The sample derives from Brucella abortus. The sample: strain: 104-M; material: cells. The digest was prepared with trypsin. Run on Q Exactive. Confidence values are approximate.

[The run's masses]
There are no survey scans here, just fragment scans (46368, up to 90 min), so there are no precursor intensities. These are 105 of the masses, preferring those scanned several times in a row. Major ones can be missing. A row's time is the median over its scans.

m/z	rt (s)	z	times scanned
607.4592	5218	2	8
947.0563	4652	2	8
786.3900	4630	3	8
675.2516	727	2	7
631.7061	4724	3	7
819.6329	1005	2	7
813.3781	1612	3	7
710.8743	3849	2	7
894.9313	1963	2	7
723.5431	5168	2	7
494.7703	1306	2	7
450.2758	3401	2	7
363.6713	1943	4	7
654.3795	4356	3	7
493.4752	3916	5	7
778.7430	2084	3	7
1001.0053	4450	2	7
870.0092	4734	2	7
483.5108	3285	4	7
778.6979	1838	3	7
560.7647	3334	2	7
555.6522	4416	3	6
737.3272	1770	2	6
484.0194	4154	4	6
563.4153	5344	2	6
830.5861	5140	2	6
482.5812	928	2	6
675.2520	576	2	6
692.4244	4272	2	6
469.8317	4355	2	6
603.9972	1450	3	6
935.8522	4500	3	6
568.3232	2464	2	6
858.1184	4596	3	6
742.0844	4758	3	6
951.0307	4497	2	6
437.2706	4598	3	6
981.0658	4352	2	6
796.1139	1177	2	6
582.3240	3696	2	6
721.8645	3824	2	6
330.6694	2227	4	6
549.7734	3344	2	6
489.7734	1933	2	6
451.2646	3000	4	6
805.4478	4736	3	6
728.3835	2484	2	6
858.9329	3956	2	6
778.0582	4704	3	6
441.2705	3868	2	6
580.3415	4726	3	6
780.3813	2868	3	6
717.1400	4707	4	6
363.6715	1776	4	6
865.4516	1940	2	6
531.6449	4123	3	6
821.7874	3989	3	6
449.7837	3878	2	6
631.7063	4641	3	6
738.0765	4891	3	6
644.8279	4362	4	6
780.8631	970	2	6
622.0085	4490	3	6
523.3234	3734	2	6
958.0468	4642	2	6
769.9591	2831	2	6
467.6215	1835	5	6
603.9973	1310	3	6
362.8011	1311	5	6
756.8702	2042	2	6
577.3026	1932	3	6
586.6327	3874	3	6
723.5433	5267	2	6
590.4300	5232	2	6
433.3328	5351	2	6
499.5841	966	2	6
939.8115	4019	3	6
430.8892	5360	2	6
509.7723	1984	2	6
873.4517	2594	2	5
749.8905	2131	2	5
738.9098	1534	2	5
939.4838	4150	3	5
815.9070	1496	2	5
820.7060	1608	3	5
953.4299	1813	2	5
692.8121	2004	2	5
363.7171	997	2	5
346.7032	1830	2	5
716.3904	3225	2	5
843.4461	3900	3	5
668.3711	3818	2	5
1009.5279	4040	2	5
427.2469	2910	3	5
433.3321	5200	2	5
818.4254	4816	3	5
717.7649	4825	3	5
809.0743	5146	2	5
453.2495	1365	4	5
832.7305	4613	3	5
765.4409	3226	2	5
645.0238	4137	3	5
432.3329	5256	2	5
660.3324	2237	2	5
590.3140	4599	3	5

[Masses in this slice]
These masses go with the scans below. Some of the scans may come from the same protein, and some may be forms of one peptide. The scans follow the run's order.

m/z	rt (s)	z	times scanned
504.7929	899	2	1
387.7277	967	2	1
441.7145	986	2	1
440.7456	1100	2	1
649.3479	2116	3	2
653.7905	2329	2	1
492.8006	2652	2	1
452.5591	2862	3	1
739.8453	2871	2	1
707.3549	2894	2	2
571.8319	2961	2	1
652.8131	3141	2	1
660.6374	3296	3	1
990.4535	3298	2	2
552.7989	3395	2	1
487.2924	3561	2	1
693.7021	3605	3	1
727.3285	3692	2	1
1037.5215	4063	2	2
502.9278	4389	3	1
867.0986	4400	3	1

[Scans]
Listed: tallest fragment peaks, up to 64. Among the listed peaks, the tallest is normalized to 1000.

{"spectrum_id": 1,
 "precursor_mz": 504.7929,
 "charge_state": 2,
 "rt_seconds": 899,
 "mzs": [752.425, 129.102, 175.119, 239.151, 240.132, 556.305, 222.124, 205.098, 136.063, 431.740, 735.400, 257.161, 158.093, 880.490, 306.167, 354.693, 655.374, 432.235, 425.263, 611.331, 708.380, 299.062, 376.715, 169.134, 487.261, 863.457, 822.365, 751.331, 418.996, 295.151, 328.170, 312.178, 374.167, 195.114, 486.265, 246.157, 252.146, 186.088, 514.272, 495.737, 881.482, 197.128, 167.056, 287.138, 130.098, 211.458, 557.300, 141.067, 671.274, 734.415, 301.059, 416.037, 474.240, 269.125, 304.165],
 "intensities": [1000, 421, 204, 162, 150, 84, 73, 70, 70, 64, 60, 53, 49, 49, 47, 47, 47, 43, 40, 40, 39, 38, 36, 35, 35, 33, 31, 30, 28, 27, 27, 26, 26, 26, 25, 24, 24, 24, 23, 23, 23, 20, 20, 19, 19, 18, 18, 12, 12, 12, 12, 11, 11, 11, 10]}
Candidate: KQPVMIHR
Est. probability: 99%
Peak labels: 175.12 -> y1 | 312.18 -> y2 | 425.26 -> y3 | 556.31 -> y4 | 655.37 -> y5 | 752.43 -> y6 | 376.72 -> y6(2+) | 880.49 -> y7 | 257.16 -> b2 | 158.09 -> y1-17 | 295.15 -> y2-17 | 735.40 -> y6-17 | 863.46 -> y7-17 | 432.24 -> y7-17(2+) | 239.15 -> b2-18 | 240.13 -> b2-17 | 169.13 -> internal PV-28 | 197.13 -> internal PV | 328.17 -> internal PVM

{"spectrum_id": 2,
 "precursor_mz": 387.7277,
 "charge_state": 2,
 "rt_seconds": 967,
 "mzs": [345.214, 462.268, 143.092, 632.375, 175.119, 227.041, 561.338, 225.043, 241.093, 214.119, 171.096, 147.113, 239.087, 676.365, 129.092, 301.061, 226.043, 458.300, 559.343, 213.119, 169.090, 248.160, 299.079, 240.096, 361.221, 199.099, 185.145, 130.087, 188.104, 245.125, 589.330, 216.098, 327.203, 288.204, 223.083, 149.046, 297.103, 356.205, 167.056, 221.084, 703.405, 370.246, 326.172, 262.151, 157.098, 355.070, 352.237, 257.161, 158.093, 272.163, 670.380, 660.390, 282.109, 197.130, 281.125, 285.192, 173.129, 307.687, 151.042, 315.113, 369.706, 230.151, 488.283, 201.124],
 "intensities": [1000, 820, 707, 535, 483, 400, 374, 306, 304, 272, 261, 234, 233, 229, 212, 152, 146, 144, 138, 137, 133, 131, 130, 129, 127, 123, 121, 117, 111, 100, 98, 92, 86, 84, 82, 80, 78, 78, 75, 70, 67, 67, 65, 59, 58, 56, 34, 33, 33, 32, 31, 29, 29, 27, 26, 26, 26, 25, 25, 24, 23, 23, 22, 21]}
Candidate: AAAVTVSR
Est. probability: 99%
Peak labels: 175.12 -> y1 | 262.15 -> y2 | 361.22 -> y3 | 462.27 -> y4 | 561.34 -> y5 | 632.38 -> y6 | 703.41 -> y7 | 214.12 -> b3 | 158.09 -> y1-17 | 245.13 -> y2-17 | 272.16 -> y5-18(2+) | 307.69 -> y6-18(2+)
Probable second peptide in the scan: NTTIPTK (2+, m/z 387.72): 147.11 -> y1 | 216.10 -> b2 | 248.16 -> y2 | 345.21 -> y3 | 458.30 -> y4 | 559.34 -> y5 | 660.39 -> y6

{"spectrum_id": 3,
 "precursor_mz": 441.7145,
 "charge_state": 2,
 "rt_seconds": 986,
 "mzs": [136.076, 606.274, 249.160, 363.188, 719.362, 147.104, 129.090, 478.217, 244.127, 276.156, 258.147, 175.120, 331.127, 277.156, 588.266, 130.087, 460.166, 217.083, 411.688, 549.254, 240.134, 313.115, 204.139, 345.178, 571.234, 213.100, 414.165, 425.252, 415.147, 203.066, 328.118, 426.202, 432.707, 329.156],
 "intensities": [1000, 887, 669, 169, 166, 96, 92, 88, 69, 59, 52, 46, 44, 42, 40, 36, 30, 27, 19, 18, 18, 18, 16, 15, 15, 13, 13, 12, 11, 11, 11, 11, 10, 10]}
Candidate: YIGADSEK
Est. probability: 99%
Peak labels: 276.16 -> y2 | 363.19 -> y3 | 478.22 -> y4 | 549.25 -> y5 | 606.27 -> y6 | 719.36 -> y7 | 277.16 -> b2 | 130.09 -> y1-17 | 258.15 -> y2-18 | 345.18 -> y3-18 | 588.27 -> y6-18 | 249.16 -> a2 | 432.71 -> prec-18(2+) | 203.07 -> internal DS | 217.08 -> internal SE | 331.13 -> internal GADS | 136.08 -> immonium Y

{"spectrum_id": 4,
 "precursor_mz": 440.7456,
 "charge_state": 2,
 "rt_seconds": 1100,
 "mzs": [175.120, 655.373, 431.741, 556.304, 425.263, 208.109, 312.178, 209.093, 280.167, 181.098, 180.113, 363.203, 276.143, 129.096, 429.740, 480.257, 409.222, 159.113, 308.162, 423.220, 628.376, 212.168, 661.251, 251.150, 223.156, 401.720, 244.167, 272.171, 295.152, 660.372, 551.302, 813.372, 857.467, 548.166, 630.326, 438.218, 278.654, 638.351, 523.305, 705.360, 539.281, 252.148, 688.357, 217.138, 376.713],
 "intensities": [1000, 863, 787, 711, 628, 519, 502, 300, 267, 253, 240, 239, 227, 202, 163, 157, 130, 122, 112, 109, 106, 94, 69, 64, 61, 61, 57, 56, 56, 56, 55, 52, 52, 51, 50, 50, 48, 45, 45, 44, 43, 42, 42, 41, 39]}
Against scan 1, this peptide measures about 128.09 Da lighter. Shared peaks include that scan's y1, y2, y3, y4, y5 and y6(2+).
Candidate: QPVMIHR
Est. probability: 99%
Peak labels: 175.12 -> y1 | 312.18 -> y2 | 425.26 -> y3 | 556.30 -> y4 | 278.65 -> y4(2+) | 655.37 -> y5 | 376.71 -> y6(2+) | 295.15 -> y2-17 | 539.28 -> y4-17 | 638.35 -> y5-17 | 208.11 -> b2-18 | 209.09 -> b2-17 | 308.16 -> b3-17 | 438.22 -> b4-18 | 551.30 -> b5-18 | 688.36 -> b6-18 | 431.74 -> prec-18(2+) | 223.16 -> internal IH-28 | 251.15 -> internal IH

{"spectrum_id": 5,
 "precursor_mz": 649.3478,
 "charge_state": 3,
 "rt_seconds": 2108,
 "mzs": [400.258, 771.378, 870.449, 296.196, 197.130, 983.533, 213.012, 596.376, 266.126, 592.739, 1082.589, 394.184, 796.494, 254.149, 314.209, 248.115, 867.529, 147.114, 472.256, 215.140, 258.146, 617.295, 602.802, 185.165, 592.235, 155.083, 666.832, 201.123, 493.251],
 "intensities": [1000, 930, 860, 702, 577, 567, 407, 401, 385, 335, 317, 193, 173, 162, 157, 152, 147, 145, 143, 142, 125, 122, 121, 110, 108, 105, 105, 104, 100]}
Candidate: GAHGAVAYTNHATVPVPGVK
Est. probability: 90%
Peak labels: 147.11 -> y1 | 400.26 -> y4 | 596.38 -> y6 | 796.49 -> y8 | 867.53 -> y9 | 266.13 -> b3 | 394.18 -> b5 | 493.25 -> b6 | 248.12 -> b3-18 | 617.30 -> b13-18(2+) | 666.83 -> b14-18(2+) | 254.15 -> internal VPG | 296.20 -> internal VPV

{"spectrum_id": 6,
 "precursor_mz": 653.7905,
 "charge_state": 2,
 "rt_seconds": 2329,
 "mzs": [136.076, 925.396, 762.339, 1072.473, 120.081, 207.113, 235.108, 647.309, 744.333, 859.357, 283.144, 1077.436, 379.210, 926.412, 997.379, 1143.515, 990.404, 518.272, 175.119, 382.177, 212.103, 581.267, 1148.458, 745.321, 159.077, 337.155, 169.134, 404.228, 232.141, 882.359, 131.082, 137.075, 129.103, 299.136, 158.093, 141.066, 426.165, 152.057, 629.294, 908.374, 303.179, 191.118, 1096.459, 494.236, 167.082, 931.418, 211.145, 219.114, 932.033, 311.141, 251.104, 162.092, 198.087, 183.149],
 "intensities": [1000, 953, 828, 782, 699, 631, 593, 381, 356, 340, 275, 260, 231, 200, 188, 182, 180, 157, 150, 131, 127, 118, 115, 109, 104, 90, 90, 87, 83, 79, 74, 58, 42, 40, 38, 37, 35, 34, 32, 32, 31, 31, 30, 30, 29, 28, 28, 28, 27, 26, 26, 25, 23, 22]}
Candidate: YAFYDENTAGR
Est. probability: 99%
Peak labels: 175.12 -> y1 | 232.14 -> y2 | 303.18 -> y3 | 404.23 -> y4 | 518.27 -> y5 | 647.31 -> y6 | 762.34 -> y7 | 925.40 -> y8 | 1072.47 -> y9 | 1143.52 -> y10 | 235.11 -> b2 | 382.18 -> b3 | 158.09 -> y1-17 | 629.29 -> y6-18 | 744.33 -> y7-18 | 745.32 -> y7-17 | 908.37 -> y8-17 | 207.11 -> a2 | 191.12 -> internal AF-28 | 219.11 -> internal AF | 283.14 -> internal FY-28 | 311.14 -> internal FY | 426.17 -> internal FYD | 120.08 -> immonium F | 136.08 -> immonium Y
Probable second peptide in the scan: ASASMDYSDGFR (2+, m/z 653.77): 159.08 -> b2 | 379.21 -> y3 | 494.24 -> y4 | 581.27 -> y5 | 859.36 -> y7 | 990.40 -> y8 | 1077.44 -> y9

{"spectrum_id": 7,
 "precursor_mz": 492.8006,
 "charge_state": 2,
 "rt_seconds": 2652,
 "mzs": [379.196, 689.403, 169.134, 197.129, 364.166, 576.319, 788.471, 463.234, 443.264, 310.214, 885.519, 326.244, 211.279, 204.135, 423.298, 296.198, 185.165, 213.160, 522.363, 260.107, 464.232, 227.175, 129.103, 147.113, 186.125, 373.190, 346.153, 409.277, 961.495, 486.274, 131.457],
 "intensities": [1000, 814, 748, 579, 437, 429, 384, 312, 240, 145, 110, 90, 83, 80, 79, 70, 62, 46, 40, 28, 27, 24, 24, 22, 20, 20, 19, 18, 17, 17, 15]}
Candidate: VPVILVC[Carbamidomethyl]GK
Est. probability: 99%
Peak labels: 147.11 -> y1 | 204.14 -> y2 | 364.17 -> y3 | 463.23 -> y4 | 576.32 -> y5 | 689.40 -> y6 | 788.47 -> y7 | 885.52 -> y8 | 443.26 -> y8(2+) | 197.13 -> b2 | 296.20 -> b3 | 522.36 -> b5 | 129.10 -> y1-18 | 186.13 -> y2-18 | 346.15 -> y3-18 | 169.13 -> a2 | 185.17 -> internal VI-28 | 213.16 -> internal VI | 227.18 -> internal IL | 260.11 -> internal VC[Carbamidomethyl] | 310.21 -> internal PVI | 326.24 -> internal VIL | 373.19 -> internal LVC[Carbamidomethyl] | 423.30 -> internal PVIL | 486.27 -> internal ILVC[Carbamidomethyl]

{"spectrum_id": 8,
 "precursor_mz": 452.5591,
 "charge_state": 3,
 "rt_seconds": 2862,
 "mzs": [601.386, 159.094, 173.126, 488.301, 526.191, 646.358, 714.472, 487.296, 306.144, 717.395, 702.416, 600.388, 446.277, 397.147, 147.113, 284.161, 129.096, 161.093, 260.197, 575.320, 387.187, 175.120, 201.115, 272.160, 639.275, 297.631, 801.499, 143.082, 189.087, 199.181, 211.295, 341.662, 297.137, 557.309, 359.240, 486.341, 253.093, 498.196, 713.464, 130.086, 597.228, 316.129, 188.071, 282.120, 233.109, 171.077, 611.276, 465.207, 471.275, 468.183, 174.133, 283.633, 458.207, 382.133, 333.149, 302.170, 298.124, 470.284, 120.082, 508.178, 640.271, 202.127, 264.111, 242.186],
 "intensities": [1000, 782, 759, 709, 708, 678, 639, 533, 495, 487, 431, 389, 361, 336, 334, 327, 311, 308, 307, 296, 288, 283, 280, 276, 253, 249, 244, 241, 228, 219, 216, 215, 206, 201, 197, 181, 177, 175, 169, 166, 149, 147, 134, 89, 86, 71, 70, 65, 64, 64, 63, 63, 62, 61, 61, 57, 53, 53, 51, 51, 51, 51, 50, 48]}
Candidate: GSHDEIAAEWLK
Est. probability: 99%
Peak labels: 147.11 -> y1 | 260.20 -> y2 | 446.28 -> y3 | 575.32 -> y4 | 646.36 -> y5 | 717.40 -> y6 | 282.12 -> b3 | 397.15 -> b4 | 526.19 -> b5 | 639.28 -> b6 | 130.09 -> y1-17 | 242.19 -> y2-18 | 557.31 -> y4-18 | 264.11 -> b3-18 | 508.18 -> b5-18 | 498.20 -> a5 | 611.28 -> a6 | 458.21 -> internal AAEW | 159.09 -> immonium W

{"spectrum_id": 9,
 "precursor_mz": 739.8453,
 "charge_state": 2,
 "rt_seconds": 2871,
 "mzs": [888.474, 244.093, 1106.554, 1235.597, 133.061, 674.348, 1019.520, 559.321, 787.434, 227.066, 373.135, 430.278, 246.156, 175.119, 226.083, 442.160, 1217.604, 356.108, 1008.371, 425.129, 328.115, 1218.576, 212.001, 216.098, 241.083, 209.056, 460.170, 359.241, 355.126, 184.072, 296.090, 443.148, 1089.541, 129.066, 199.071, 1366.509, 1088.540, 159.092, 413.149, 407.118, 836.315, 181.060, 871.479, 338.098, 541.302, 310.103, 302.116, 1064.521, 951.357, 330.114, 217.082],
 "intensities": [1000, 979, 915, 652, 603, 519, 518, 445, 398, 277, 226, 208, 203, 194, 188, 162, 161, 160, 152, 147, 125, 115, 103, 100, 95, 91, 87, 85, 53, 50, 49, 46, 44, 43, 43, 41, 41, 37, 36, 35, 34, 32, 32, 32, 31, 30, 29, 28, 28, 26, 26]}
Candidate: DQESMTLDEAIAR
Est. probability: 99%
Peak labels: 175.12 -> y1 | 246.16 -> y2 | 359.24 -> y3 | 430.28 -> y4 | 559.32 -> y5 | 674.35 -> y6 | 787.43 -> y7 | 888.47 -> y8 | 1019.52 -> y9 | 1106.55 -> y10 | 1235.60 -> y11 | 244.09 -> b2 | 373.14 -> b3 | 460.17 -> b4 | 1088.54 -> y10-18 | 1218.58 -> y11-17 | 226.08 -> b2-18 | 227.07 -> b2-17 | 355.13 -> b3-18 | 356.11 -> b3-17 | 442.16 -> b4-18 | 216.10 -> a2 | 199.07 -> internal ES-18 | 217.08 -> internal ES | 1089.54 -> y10-18 iso1

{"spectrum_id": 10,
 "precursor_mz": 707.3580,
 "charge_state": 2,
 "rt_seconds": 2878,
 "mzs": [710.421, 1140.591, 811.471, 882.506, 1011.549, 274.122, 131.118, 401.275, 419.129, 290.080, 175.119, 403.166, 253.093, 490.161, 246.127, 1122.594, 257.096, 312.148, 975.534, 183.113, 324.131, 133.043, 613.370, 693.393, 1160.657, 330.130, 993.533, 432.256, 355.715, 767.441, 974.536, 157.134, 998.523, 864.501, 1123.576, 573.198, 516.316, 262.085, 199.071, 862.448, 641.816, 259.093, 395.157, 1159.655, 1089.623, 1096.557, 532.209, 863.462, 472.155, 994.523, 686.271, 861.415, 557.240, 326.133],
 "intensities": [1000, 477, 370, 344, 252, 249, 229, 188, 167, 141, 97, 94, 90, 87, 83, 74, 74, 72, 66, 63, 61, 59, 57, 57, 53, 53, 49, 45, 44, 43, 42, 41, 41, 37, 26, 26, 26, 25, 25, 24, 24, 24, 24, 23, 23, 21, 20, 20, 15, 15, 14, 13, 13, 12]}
Candidate: LC[Carbamidomethyl]EEATPPDLLR
Est. probability: 99%
Peak labels: 175.12 -> y1 | 516.32 -> y4 | 613.37 -> y5 | 710.42 -> y6 | 355.72 -> y6(2+) | 811.47 -> y7 | 882.51 -> y8 | 1011.55 -> y9 | 1140.59 -> y10 | 274.12 -> b2 | 403.17 -> b3 | 532.21 -> b4 | 693.39 -> y6-17 | 864.50 -> y8-18 | 993.53 -> y9-18 | 994.52 -> y9-17 | 1123.58 -> y10-17 | 641.82 -> y11-18(2+) | 246.13 -> a2 | 259.09 -> internal EE | 262.09 -> internal C[Carbamidomethyl]E-28 | 290.08 -> internal C[Carbamidomethyl]E | 330.13 -> internal EEA | 490.16 -> internal C[Carbamidomethyl]EEA | 133.04 -> immonium C(cam)

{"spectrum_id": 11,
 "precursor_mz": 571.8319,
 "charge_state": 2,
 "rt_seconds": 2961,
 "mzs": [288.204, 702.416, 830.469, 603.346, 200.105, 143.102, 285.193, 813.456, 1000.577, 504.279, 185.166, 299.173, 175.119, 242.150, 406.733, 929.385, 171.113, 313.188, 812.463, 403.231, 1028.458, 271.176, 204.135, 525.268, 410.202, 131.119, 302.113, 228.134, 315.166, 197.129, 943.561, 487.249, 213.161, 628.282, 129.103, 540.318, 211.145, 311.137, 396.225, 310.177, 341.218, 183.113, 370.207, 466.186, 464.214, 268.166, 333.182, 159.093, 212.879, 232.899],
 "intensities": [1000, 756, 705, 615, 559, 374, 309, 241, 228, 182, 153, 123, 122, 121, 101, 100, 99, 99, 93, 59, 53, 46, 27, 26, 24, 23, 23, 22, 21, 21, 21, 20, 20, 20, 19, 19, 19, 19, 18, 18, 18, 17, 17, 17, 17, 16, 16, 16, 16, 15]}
Candidate: AAGLQVVTDLR
Est. probability: 99%
Peak labels: 175.12 -> y1 | 288.20 -> y2 | 403.23 -> y3 | 504.28 -> y4 | 603.35 -> y5 | 702.42 -> y6 | 830.47 -> y7 | 943.56 -> y8 | 1000.58 -> y9 | 200.11 -> b3 | 313.19 -> b4 | 540.32 -> b6 | 271.18 -> y2-17 | 487.25 -> y4-17 | 812.46 -> y7-18 | 813.46 -> y7-17 | 406.73 -> y7-18(2+) | 285.19 -> a4 | 171.11 -> internal GL | 228.13 -> internal QV | 242.15 -> internal LQ | 299.17 -> internal GLQ | 341.22 -> internal LQV | 370.21 -> internal AGLQ

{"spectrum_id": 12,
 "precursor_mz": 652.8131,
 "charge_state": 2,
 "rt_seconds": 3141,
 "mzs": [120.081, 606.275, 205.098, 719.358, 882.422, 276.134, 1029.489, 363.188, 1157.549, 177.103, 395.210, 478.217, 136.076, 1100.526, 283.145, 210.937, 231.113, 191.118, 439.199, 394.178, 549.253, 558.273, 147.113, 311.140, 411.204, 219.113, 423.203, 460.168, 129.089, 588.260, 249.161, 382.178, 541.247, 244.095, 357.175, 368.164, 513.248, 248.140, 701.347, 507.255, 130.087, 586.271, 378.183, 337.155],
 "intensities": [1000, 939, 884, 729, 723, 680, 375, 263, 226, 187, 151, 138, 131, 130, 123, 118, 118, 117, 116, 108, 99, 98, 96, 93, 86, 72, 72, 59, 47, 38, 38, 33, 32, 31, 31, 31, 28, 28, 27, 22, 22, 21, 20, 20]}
Against scan 3, this peptide measures about 422.20 Da heavier. Shared peaks include scan 3's y3, y4, y5, y6 and y7.
Candidate: FGAFYIGADSEK
Est. probability: 99%
Peak labels: 147.11 -> y1 | 363.19 -> y3 | 478.22 -> y4 | 549.25 -> y5 | 606.28 -> y6 | 719.36 -> y7 | 882.42 -> y8 | 1029.49 -> y9 | 1100.53 -> y10 | 1157.55 -> y11 | 205.10 -> b2 | 276.13 -> b3 | 423.20 -> b4 | 586.27 -> b5 | 130.09 -> y1-17 | 588.26 -> y6-18 | 701.35 -> y7-18 | 177.10 -> a2 | 248.14 -> a3 | 395.21 -> a4 | 558.27 -> a5 | 191.12 -> internal AF-28 | 219.11 -> internal AF | 244.10 -> internal GAD | 283.15 -> internal FY-28 | 311.14 -> internal FY | 357.18 -> internal IGAD | 382.18 -> internal AFY | 439.20 -> internal GAFY | 120.08 -> immonium F | 136.08 -> immonium Y

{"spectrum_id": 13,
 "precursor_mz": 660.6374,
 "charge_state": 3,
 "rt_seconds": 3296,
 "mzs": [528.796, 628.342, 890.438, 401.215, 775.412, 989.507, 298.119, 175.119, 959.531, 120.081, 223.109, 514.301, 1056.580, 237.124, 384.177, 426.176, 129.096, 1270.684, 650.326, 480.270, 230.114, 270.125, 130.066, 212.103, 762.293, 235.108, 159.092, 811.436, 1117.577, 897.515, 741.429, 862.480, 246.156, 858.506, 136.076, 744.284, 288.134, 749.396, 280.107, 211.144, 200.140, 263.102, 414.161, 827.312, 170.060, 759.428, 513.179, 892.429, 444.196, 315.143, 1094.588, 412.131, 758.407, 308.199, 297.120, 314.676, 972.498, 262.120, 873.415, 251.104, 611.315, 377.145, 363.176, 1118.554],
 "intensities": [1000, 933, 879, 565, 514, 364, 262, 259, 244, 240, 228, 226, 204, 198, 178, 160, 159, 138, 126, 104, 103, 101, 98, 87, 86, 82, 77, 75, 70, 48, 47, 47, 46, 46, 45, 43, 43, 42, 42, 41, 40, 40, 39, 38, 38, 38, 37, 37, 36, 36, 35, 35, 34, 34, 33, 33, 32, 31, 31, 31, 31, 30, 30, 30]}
Candidate: EWQC[Carbamidomethyl]GTTQVDFNLPER
Est. probability: 99%
Peak labels: 175.12 -> y1 | 401.22 -> y3 | 514.30 -> y4 | 628.34 -> y5 | 314.68 -> y5(2+) | 775.41 -> y6 | 890.44 -> y7 | 989.51 -> y8 | 1117.58 -> y9 | 762.29 -> b6 | 611.32 -> y5-17 | 873.42 -> y7-17 | 298.12 -> b2-18 | 426.18 -> b3-18 | 744.28 -> b6-18 | 288.13 -> a2 | 211.14 -> internal LP | 212.10 -> internal TQ-18 | 230.11 -> internal TQ | 235.11 -> internal DF-28 | 262.12 -> internal FN | 263.10 -> internal DF | 377.15 -> internal DFN | 120.08 -> immonium F | 159.09 -> immonium W

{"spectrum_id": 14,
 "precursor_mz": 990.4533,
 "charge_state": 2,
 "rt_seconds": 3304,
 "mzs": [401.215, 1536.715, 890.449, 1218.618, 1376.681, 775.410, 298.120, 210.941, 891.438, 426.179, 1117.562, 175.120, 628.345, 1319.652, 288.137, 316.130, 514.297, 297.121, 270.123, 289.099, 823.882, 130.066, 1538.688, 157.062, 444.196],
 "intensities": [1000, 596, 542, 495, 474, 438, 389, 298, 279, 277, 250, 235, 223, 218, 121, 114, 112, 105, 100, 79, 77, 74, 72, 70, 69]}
Same neutral mass as scan 13, at another charge and at about the same time. Shared peaks include scan 13's y1, y3, y4, y5, y6, y7 and y9.
Candidate: EWQC[Carbamidomethyl]GTTQVDFNLPER
Est. probability: 99%
Peak labels: 175.12 -> y1 | 401.22 -> y3 | 514.30 -> y4 | 628.35 -> y5 | 775.41 -> y6 | 890.45 -> y7 | 1117.56 -> y9 | 1218.62 -> y10 | 1319.65 -> y11 | 1376.68 -> y12 | 1536.72 -> y13 | 316.13 -> b2 | 444.20 -> b3 | 823.88 -> y14-18(2+) | 298.12 -> b2-18 | 426.18 -> b3-18 | 288.14 -> a2 | 289.10 -> internal QC[Carbamidomethyl]

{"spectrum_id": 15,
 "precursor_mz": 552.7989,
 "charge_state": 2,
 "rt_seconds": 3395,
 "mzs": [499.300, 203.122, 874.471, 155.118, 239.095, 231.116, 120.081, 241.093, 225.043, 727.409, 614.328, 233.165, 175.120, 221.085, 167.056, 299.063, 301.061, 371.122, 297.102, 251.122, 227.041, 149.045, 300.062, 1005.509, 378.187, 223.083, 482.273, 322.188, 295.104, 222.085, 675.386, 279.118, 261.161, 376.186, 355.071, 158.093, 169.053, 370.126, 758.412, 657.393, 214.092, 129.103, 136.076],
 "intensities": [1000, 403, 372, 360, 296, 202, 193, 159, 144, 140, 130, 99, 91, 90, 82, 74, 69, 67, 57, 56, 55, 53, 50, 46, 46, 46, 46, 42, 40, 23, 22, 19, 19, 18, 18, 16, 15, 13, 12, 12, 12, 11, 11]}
Candidate: VMFLDPNIR
Est. probability: 99%
Peak labels: 175.12 -> y1 | 499.30 -> y4 | 614.33 -> y5 | 727.41 -> y6 | 874.47 -> y7 | 1005.51 -> y8 | 231.12 -> b2 | 378.19 -> b3 | 158.09 -> y1-17 | 482.27 -> y4-17 | 203.12 -> a2 | 233.17 -> internal FL-28 | 251.12 -> internal MF-28 | 261.16 -> internal FL | 279.12 -> internal MF | 376.19 -> internal FLD | 120.08 -> immonium F

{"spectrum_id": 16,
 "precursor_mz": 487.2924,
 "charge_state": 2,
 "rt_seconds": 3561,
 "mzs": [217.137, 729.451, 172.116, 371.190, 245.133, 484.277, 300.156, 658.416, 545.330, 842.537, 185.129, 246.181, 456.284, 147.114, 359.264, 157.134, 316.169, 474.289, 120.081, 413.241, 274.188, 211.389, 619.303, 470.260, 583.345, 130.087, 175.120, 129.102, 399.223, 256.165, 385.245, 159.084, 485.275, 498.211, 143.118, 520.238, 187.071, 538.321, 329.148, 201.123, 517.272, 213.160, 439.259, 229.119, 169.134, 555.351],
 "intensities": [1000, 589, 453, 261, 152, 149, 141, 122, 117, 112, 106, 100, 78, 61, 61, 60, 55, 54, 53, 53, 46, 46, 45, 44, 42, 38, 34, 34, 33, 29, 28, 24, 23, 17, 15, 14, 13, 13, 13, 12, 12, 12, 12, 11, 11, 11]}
Candidate: MIALADIVK
Est. probability: 99%
Peak labels: 147.11 -> y1 | 246.18 -> y2 | 359.26 -> y3 | 474.29 -> y4 | 545.33 -> y5 | 658.42 -> y6 | 729.45 -> y7 | 842.54 -> y8 | 245.13 -> b2 | 316.17 -> b3 | 129.10 -> y1-18 | 130.09 -> y1-17 | 456.28 -> y4-18 | 217.14 -> a2 | 157.13 -> internal IA-28 | 185.13 -> internal IA | 187.07 -> internal AD | 201.12 -> internal DI-28 | 213.16 -> internal IV | 229.12 -> internal DI | 256.17 -> internal ALA | 300.16 -> internal LAD | 371.19 -> internal ALAD | 399.22 -> internal ADIV | 413.24 -> internal LADI

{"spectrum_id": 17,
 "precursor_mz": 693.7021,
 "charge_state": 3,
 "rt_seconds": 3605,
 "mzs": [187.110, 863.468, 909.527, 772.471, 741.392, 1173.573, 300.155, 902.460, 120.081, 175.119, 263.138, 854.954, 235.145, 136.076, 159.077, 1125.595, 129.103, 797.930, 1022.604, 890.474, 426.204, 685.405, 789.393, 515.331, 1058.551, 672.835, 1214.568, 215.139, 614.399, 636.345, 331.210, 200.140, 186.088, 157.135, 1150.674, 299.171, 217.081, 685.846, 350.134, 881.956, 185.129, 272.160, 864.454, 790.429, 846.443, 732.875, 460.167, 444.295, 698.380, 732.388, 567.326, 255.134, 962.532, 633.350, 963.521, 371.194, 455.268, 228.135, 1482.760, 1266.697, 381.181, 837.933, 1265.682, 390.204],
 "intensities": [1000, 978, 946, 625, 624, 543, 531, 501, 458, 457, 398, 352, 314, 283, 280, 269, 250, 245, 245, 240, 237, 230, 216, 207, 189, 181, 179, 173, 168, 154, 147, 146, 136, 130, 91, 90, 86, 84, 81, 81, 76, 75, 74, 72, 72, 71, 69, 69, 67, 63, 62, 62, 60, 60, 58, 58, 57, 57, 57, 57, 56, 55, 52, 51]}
Candidate: DALANLSEDQIHSAVALGVR
Est. probability: 99%
Peak labels: 175.12 -> y1 | 331.21 -> y3 | 444.30 -> y4 | 515.33 -> y5 | 614.40 -> y6 | 772.47 -> y8 | 909.53 -> y9 | 455.27 -> y9(2+) | 1022.60 -> y10 | 1150.67 -> y11 | 633.35 -> y12(2+) | 741.39 -> y14(2+) | 797.93 -> y15(2+) | 854.95 -> y16(2+) | 890.47 -> y17(2+) | 300.16 -> b3 | 371.19 -> b4 | 567.33 -> y11-17(2+) | 732.39 -> y14-18(2+) | 732.88 -> y14-17(2+) | 846.44 -> y16-17(2+) | 881.96 -> y17-17(2+) | 159.08 -> a2 | 272.16 -> a3 | 157.14 -> internal AL-28 | 185.13 -> internal AL | 186.09 -> internal AN | 200.14 -> internal NL-28 | 217.08 -> internal SE | 228.14 -> internal NL | 299.17 -> internal LAN | 460.17 -> internal SEDQ
Probable second peptide in the scan: VYYVPSIDIYR (2+, m/z 694.37): 263.14 -> b2 | 426.20 -> b3 | 863.47 -> y7 | 962.53 -> y8 | 1125.60 -> y9

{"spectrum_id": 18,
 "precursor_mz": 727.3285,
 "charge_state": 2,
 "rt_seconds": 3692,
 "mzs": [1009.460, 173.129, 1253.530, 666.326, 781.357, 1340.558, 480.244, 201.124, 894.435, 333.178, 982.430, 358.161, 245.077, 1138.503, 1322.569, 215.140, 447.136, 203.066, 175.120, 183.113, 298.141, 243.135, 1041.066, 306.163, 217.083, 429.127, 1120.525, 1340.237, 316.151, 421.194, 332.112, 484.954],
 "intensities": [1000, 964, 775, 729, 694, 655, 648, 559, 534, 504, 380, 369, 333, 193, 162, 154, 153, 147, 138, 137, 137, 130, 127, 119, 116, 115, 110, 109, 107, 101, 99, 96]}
Candidate: LSDEDLDWFGEK
Est. probability: 99%
Peak labels: 333.18 -> y3 | 480.24 -> y4 | 666.33 -> y5 | 781.36 -> y6 | 894.44 -> y7 | 1009.46 -> y8 | 1138.50 -> y9 | 1253.53 -> y10 | 1340.56 -> y11 | 201.12 -> b2 | 316.15 -> b3 | 1322.57 -> y11-18 | 183.11 -> b2-18 | 298.14 -> b3-18 | 173.13 -> a2 | 203.07 -> internal SD | 217.08 -> internal DE-28 | 245.08 -> internal DE | 332.11 -> internal SDE | 358.16 -> internal EDL | 447.14 -> internal SDED

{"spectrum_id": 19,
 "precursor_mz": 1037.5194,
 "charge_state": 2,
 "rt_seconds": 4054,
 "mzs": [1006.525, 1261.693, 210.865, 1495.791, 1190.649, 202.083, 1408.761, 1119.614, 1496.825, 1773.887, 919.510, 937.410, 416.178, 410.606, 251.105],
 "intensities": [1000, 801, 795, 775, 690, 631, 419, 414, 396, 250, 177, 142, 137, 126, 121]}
Candidate: SNVDYSFAAISNRPTTLAF
Est. probability: 99%
Peak labels: 919.51 -> y8 | 1006.53 -> y9 | 1119.61 -> y10 | 1190.65 -> y11 | 1261.69 -> y12 | 1408.76 -> y13 | 1495.79 -> y14 | 1773.89 -> y16 | 202.08 -> b2 | 416.18 -> b4 | 937.41 -> b9-18 | 251.11 -> internal YS

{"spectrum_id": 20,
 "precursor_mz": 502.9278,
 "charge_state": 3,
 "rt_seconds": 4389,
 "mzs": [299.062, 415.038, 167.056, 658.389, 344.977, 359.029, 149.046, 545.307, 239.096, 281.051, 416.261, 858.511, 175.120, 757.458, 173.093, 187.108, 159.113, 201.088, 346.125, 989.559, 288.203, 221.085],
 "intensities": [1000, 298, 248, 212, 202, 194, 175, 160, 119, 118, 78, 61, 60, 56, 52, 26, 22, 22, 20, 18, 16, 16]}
Candidate: AESVMMTVLEQIR
Est. probability: 99%
Peak labels: 175.12 -> y1 | 288.20 -> y2 | 416.26 -> y3 | 545.31 -> y4 | 658.39 -> y5 | 757.46 -> y6 | 858.51 -> y7 | 989.56 -> y8 | 201.09 -> b2 | 173.09 -> a2

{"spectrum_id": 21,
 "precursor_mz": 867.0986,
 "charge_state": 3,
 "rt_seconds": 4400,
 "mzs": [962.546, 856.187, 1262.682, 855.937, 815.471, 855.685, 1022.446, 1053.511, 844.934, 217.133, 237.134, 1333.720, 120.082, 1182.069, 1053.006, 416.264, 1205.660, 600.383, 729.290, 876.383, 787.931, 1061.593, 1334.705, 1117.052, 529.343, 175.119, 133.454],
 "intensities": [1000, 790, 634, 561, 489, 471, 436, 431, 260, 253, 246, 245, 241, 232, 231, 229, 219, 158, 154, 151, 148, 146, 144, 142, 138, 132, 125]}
Candidate: ETTGGETAFQPFAGGSVFNTAIALGR
Est. probability: 90%
Peak labels: 175.12 -> y1 | 416.26 -> y4 | 529.34 -> y5 | 600.38 -> y6 | 815.47 -> y8 | 962.55 -> y9 | 1061.59 -> y10 | 1205.66 -> y12 | 1262.68 -> y13 | 1333.72 -> y14 | 1022.45 -> b10 | 844.93 -> y17-17(2+) | 729.29 -> b8-18 | 876.38 -> b9-18 | 120.08 -> immonium F

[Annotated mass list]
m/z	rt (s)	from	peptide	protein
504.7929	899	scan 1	KQPVMIHR	thrS
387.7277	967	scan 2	AAAVTVSR	cscK
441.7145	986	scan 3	YIGADSEK	thrS
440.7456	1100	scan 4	QPVMIHR	thrS
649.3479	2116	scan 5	GAHGAVAYTNHATVPVPGVK	cscK
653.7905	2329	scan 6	YAFYDENTAGR	cscK
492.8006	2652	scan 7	VPVILVC[Carbamidomethyl]GK	thrS
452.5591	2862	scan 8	GSHDEIAAEWLK	cscK
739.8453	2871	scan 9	DQESMTLDEAIAR	thrS
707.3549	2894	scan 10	LC[Carbamidomethyl]EEATPPDLLR	thrS
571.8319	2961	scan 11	AAGLQVVTDLR	thrS
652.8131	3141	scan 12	FGAFYIGADSEK	thrS
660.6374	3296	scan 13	EWQC[Carbamidomethyl]GTTQVDFNLPER	thrS
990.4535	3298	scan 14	EWQC[Carbamidomethyl]GTTQVDFNLPER	thrS
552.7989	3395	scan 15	VMFLDPNIR	cscK
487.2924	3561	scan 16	MIALADIVK	cscK
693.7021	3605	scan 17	DALANLSEDQIHSAVALGVR	cscK
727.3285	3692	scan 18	LSDEDLDWFGEK	cscK
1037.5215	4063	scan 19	SNVDYSFAAISNRPTTLAF	cscK
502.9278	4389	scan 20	AESVMMTVLEQIR	thrS
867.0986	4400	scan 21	ETTGGETAFQPFAGGSVFNTAIALGR	cscK

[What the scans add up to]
- Scans 1, 3, 4, 7, 9, 10, 11, 12, 13, 14 and 20: 10 peptides of Threonine--tRNA ligase (thrS, Q57D65). These scans cover residues 446-458, 491-526, 578-588, 604-612 and 629-653 of its 658 residues.
- Scans 2, 5, 6, 8, 15, 16, 17, 18, 19 and 21: 10 peptides of CscK, fructokinase (cscK, Q57FQ6). These scans cover residues 16-41, 68-86, 96-106, 151-159, 176-208, 219-238 and 268-295 of its 308 residues.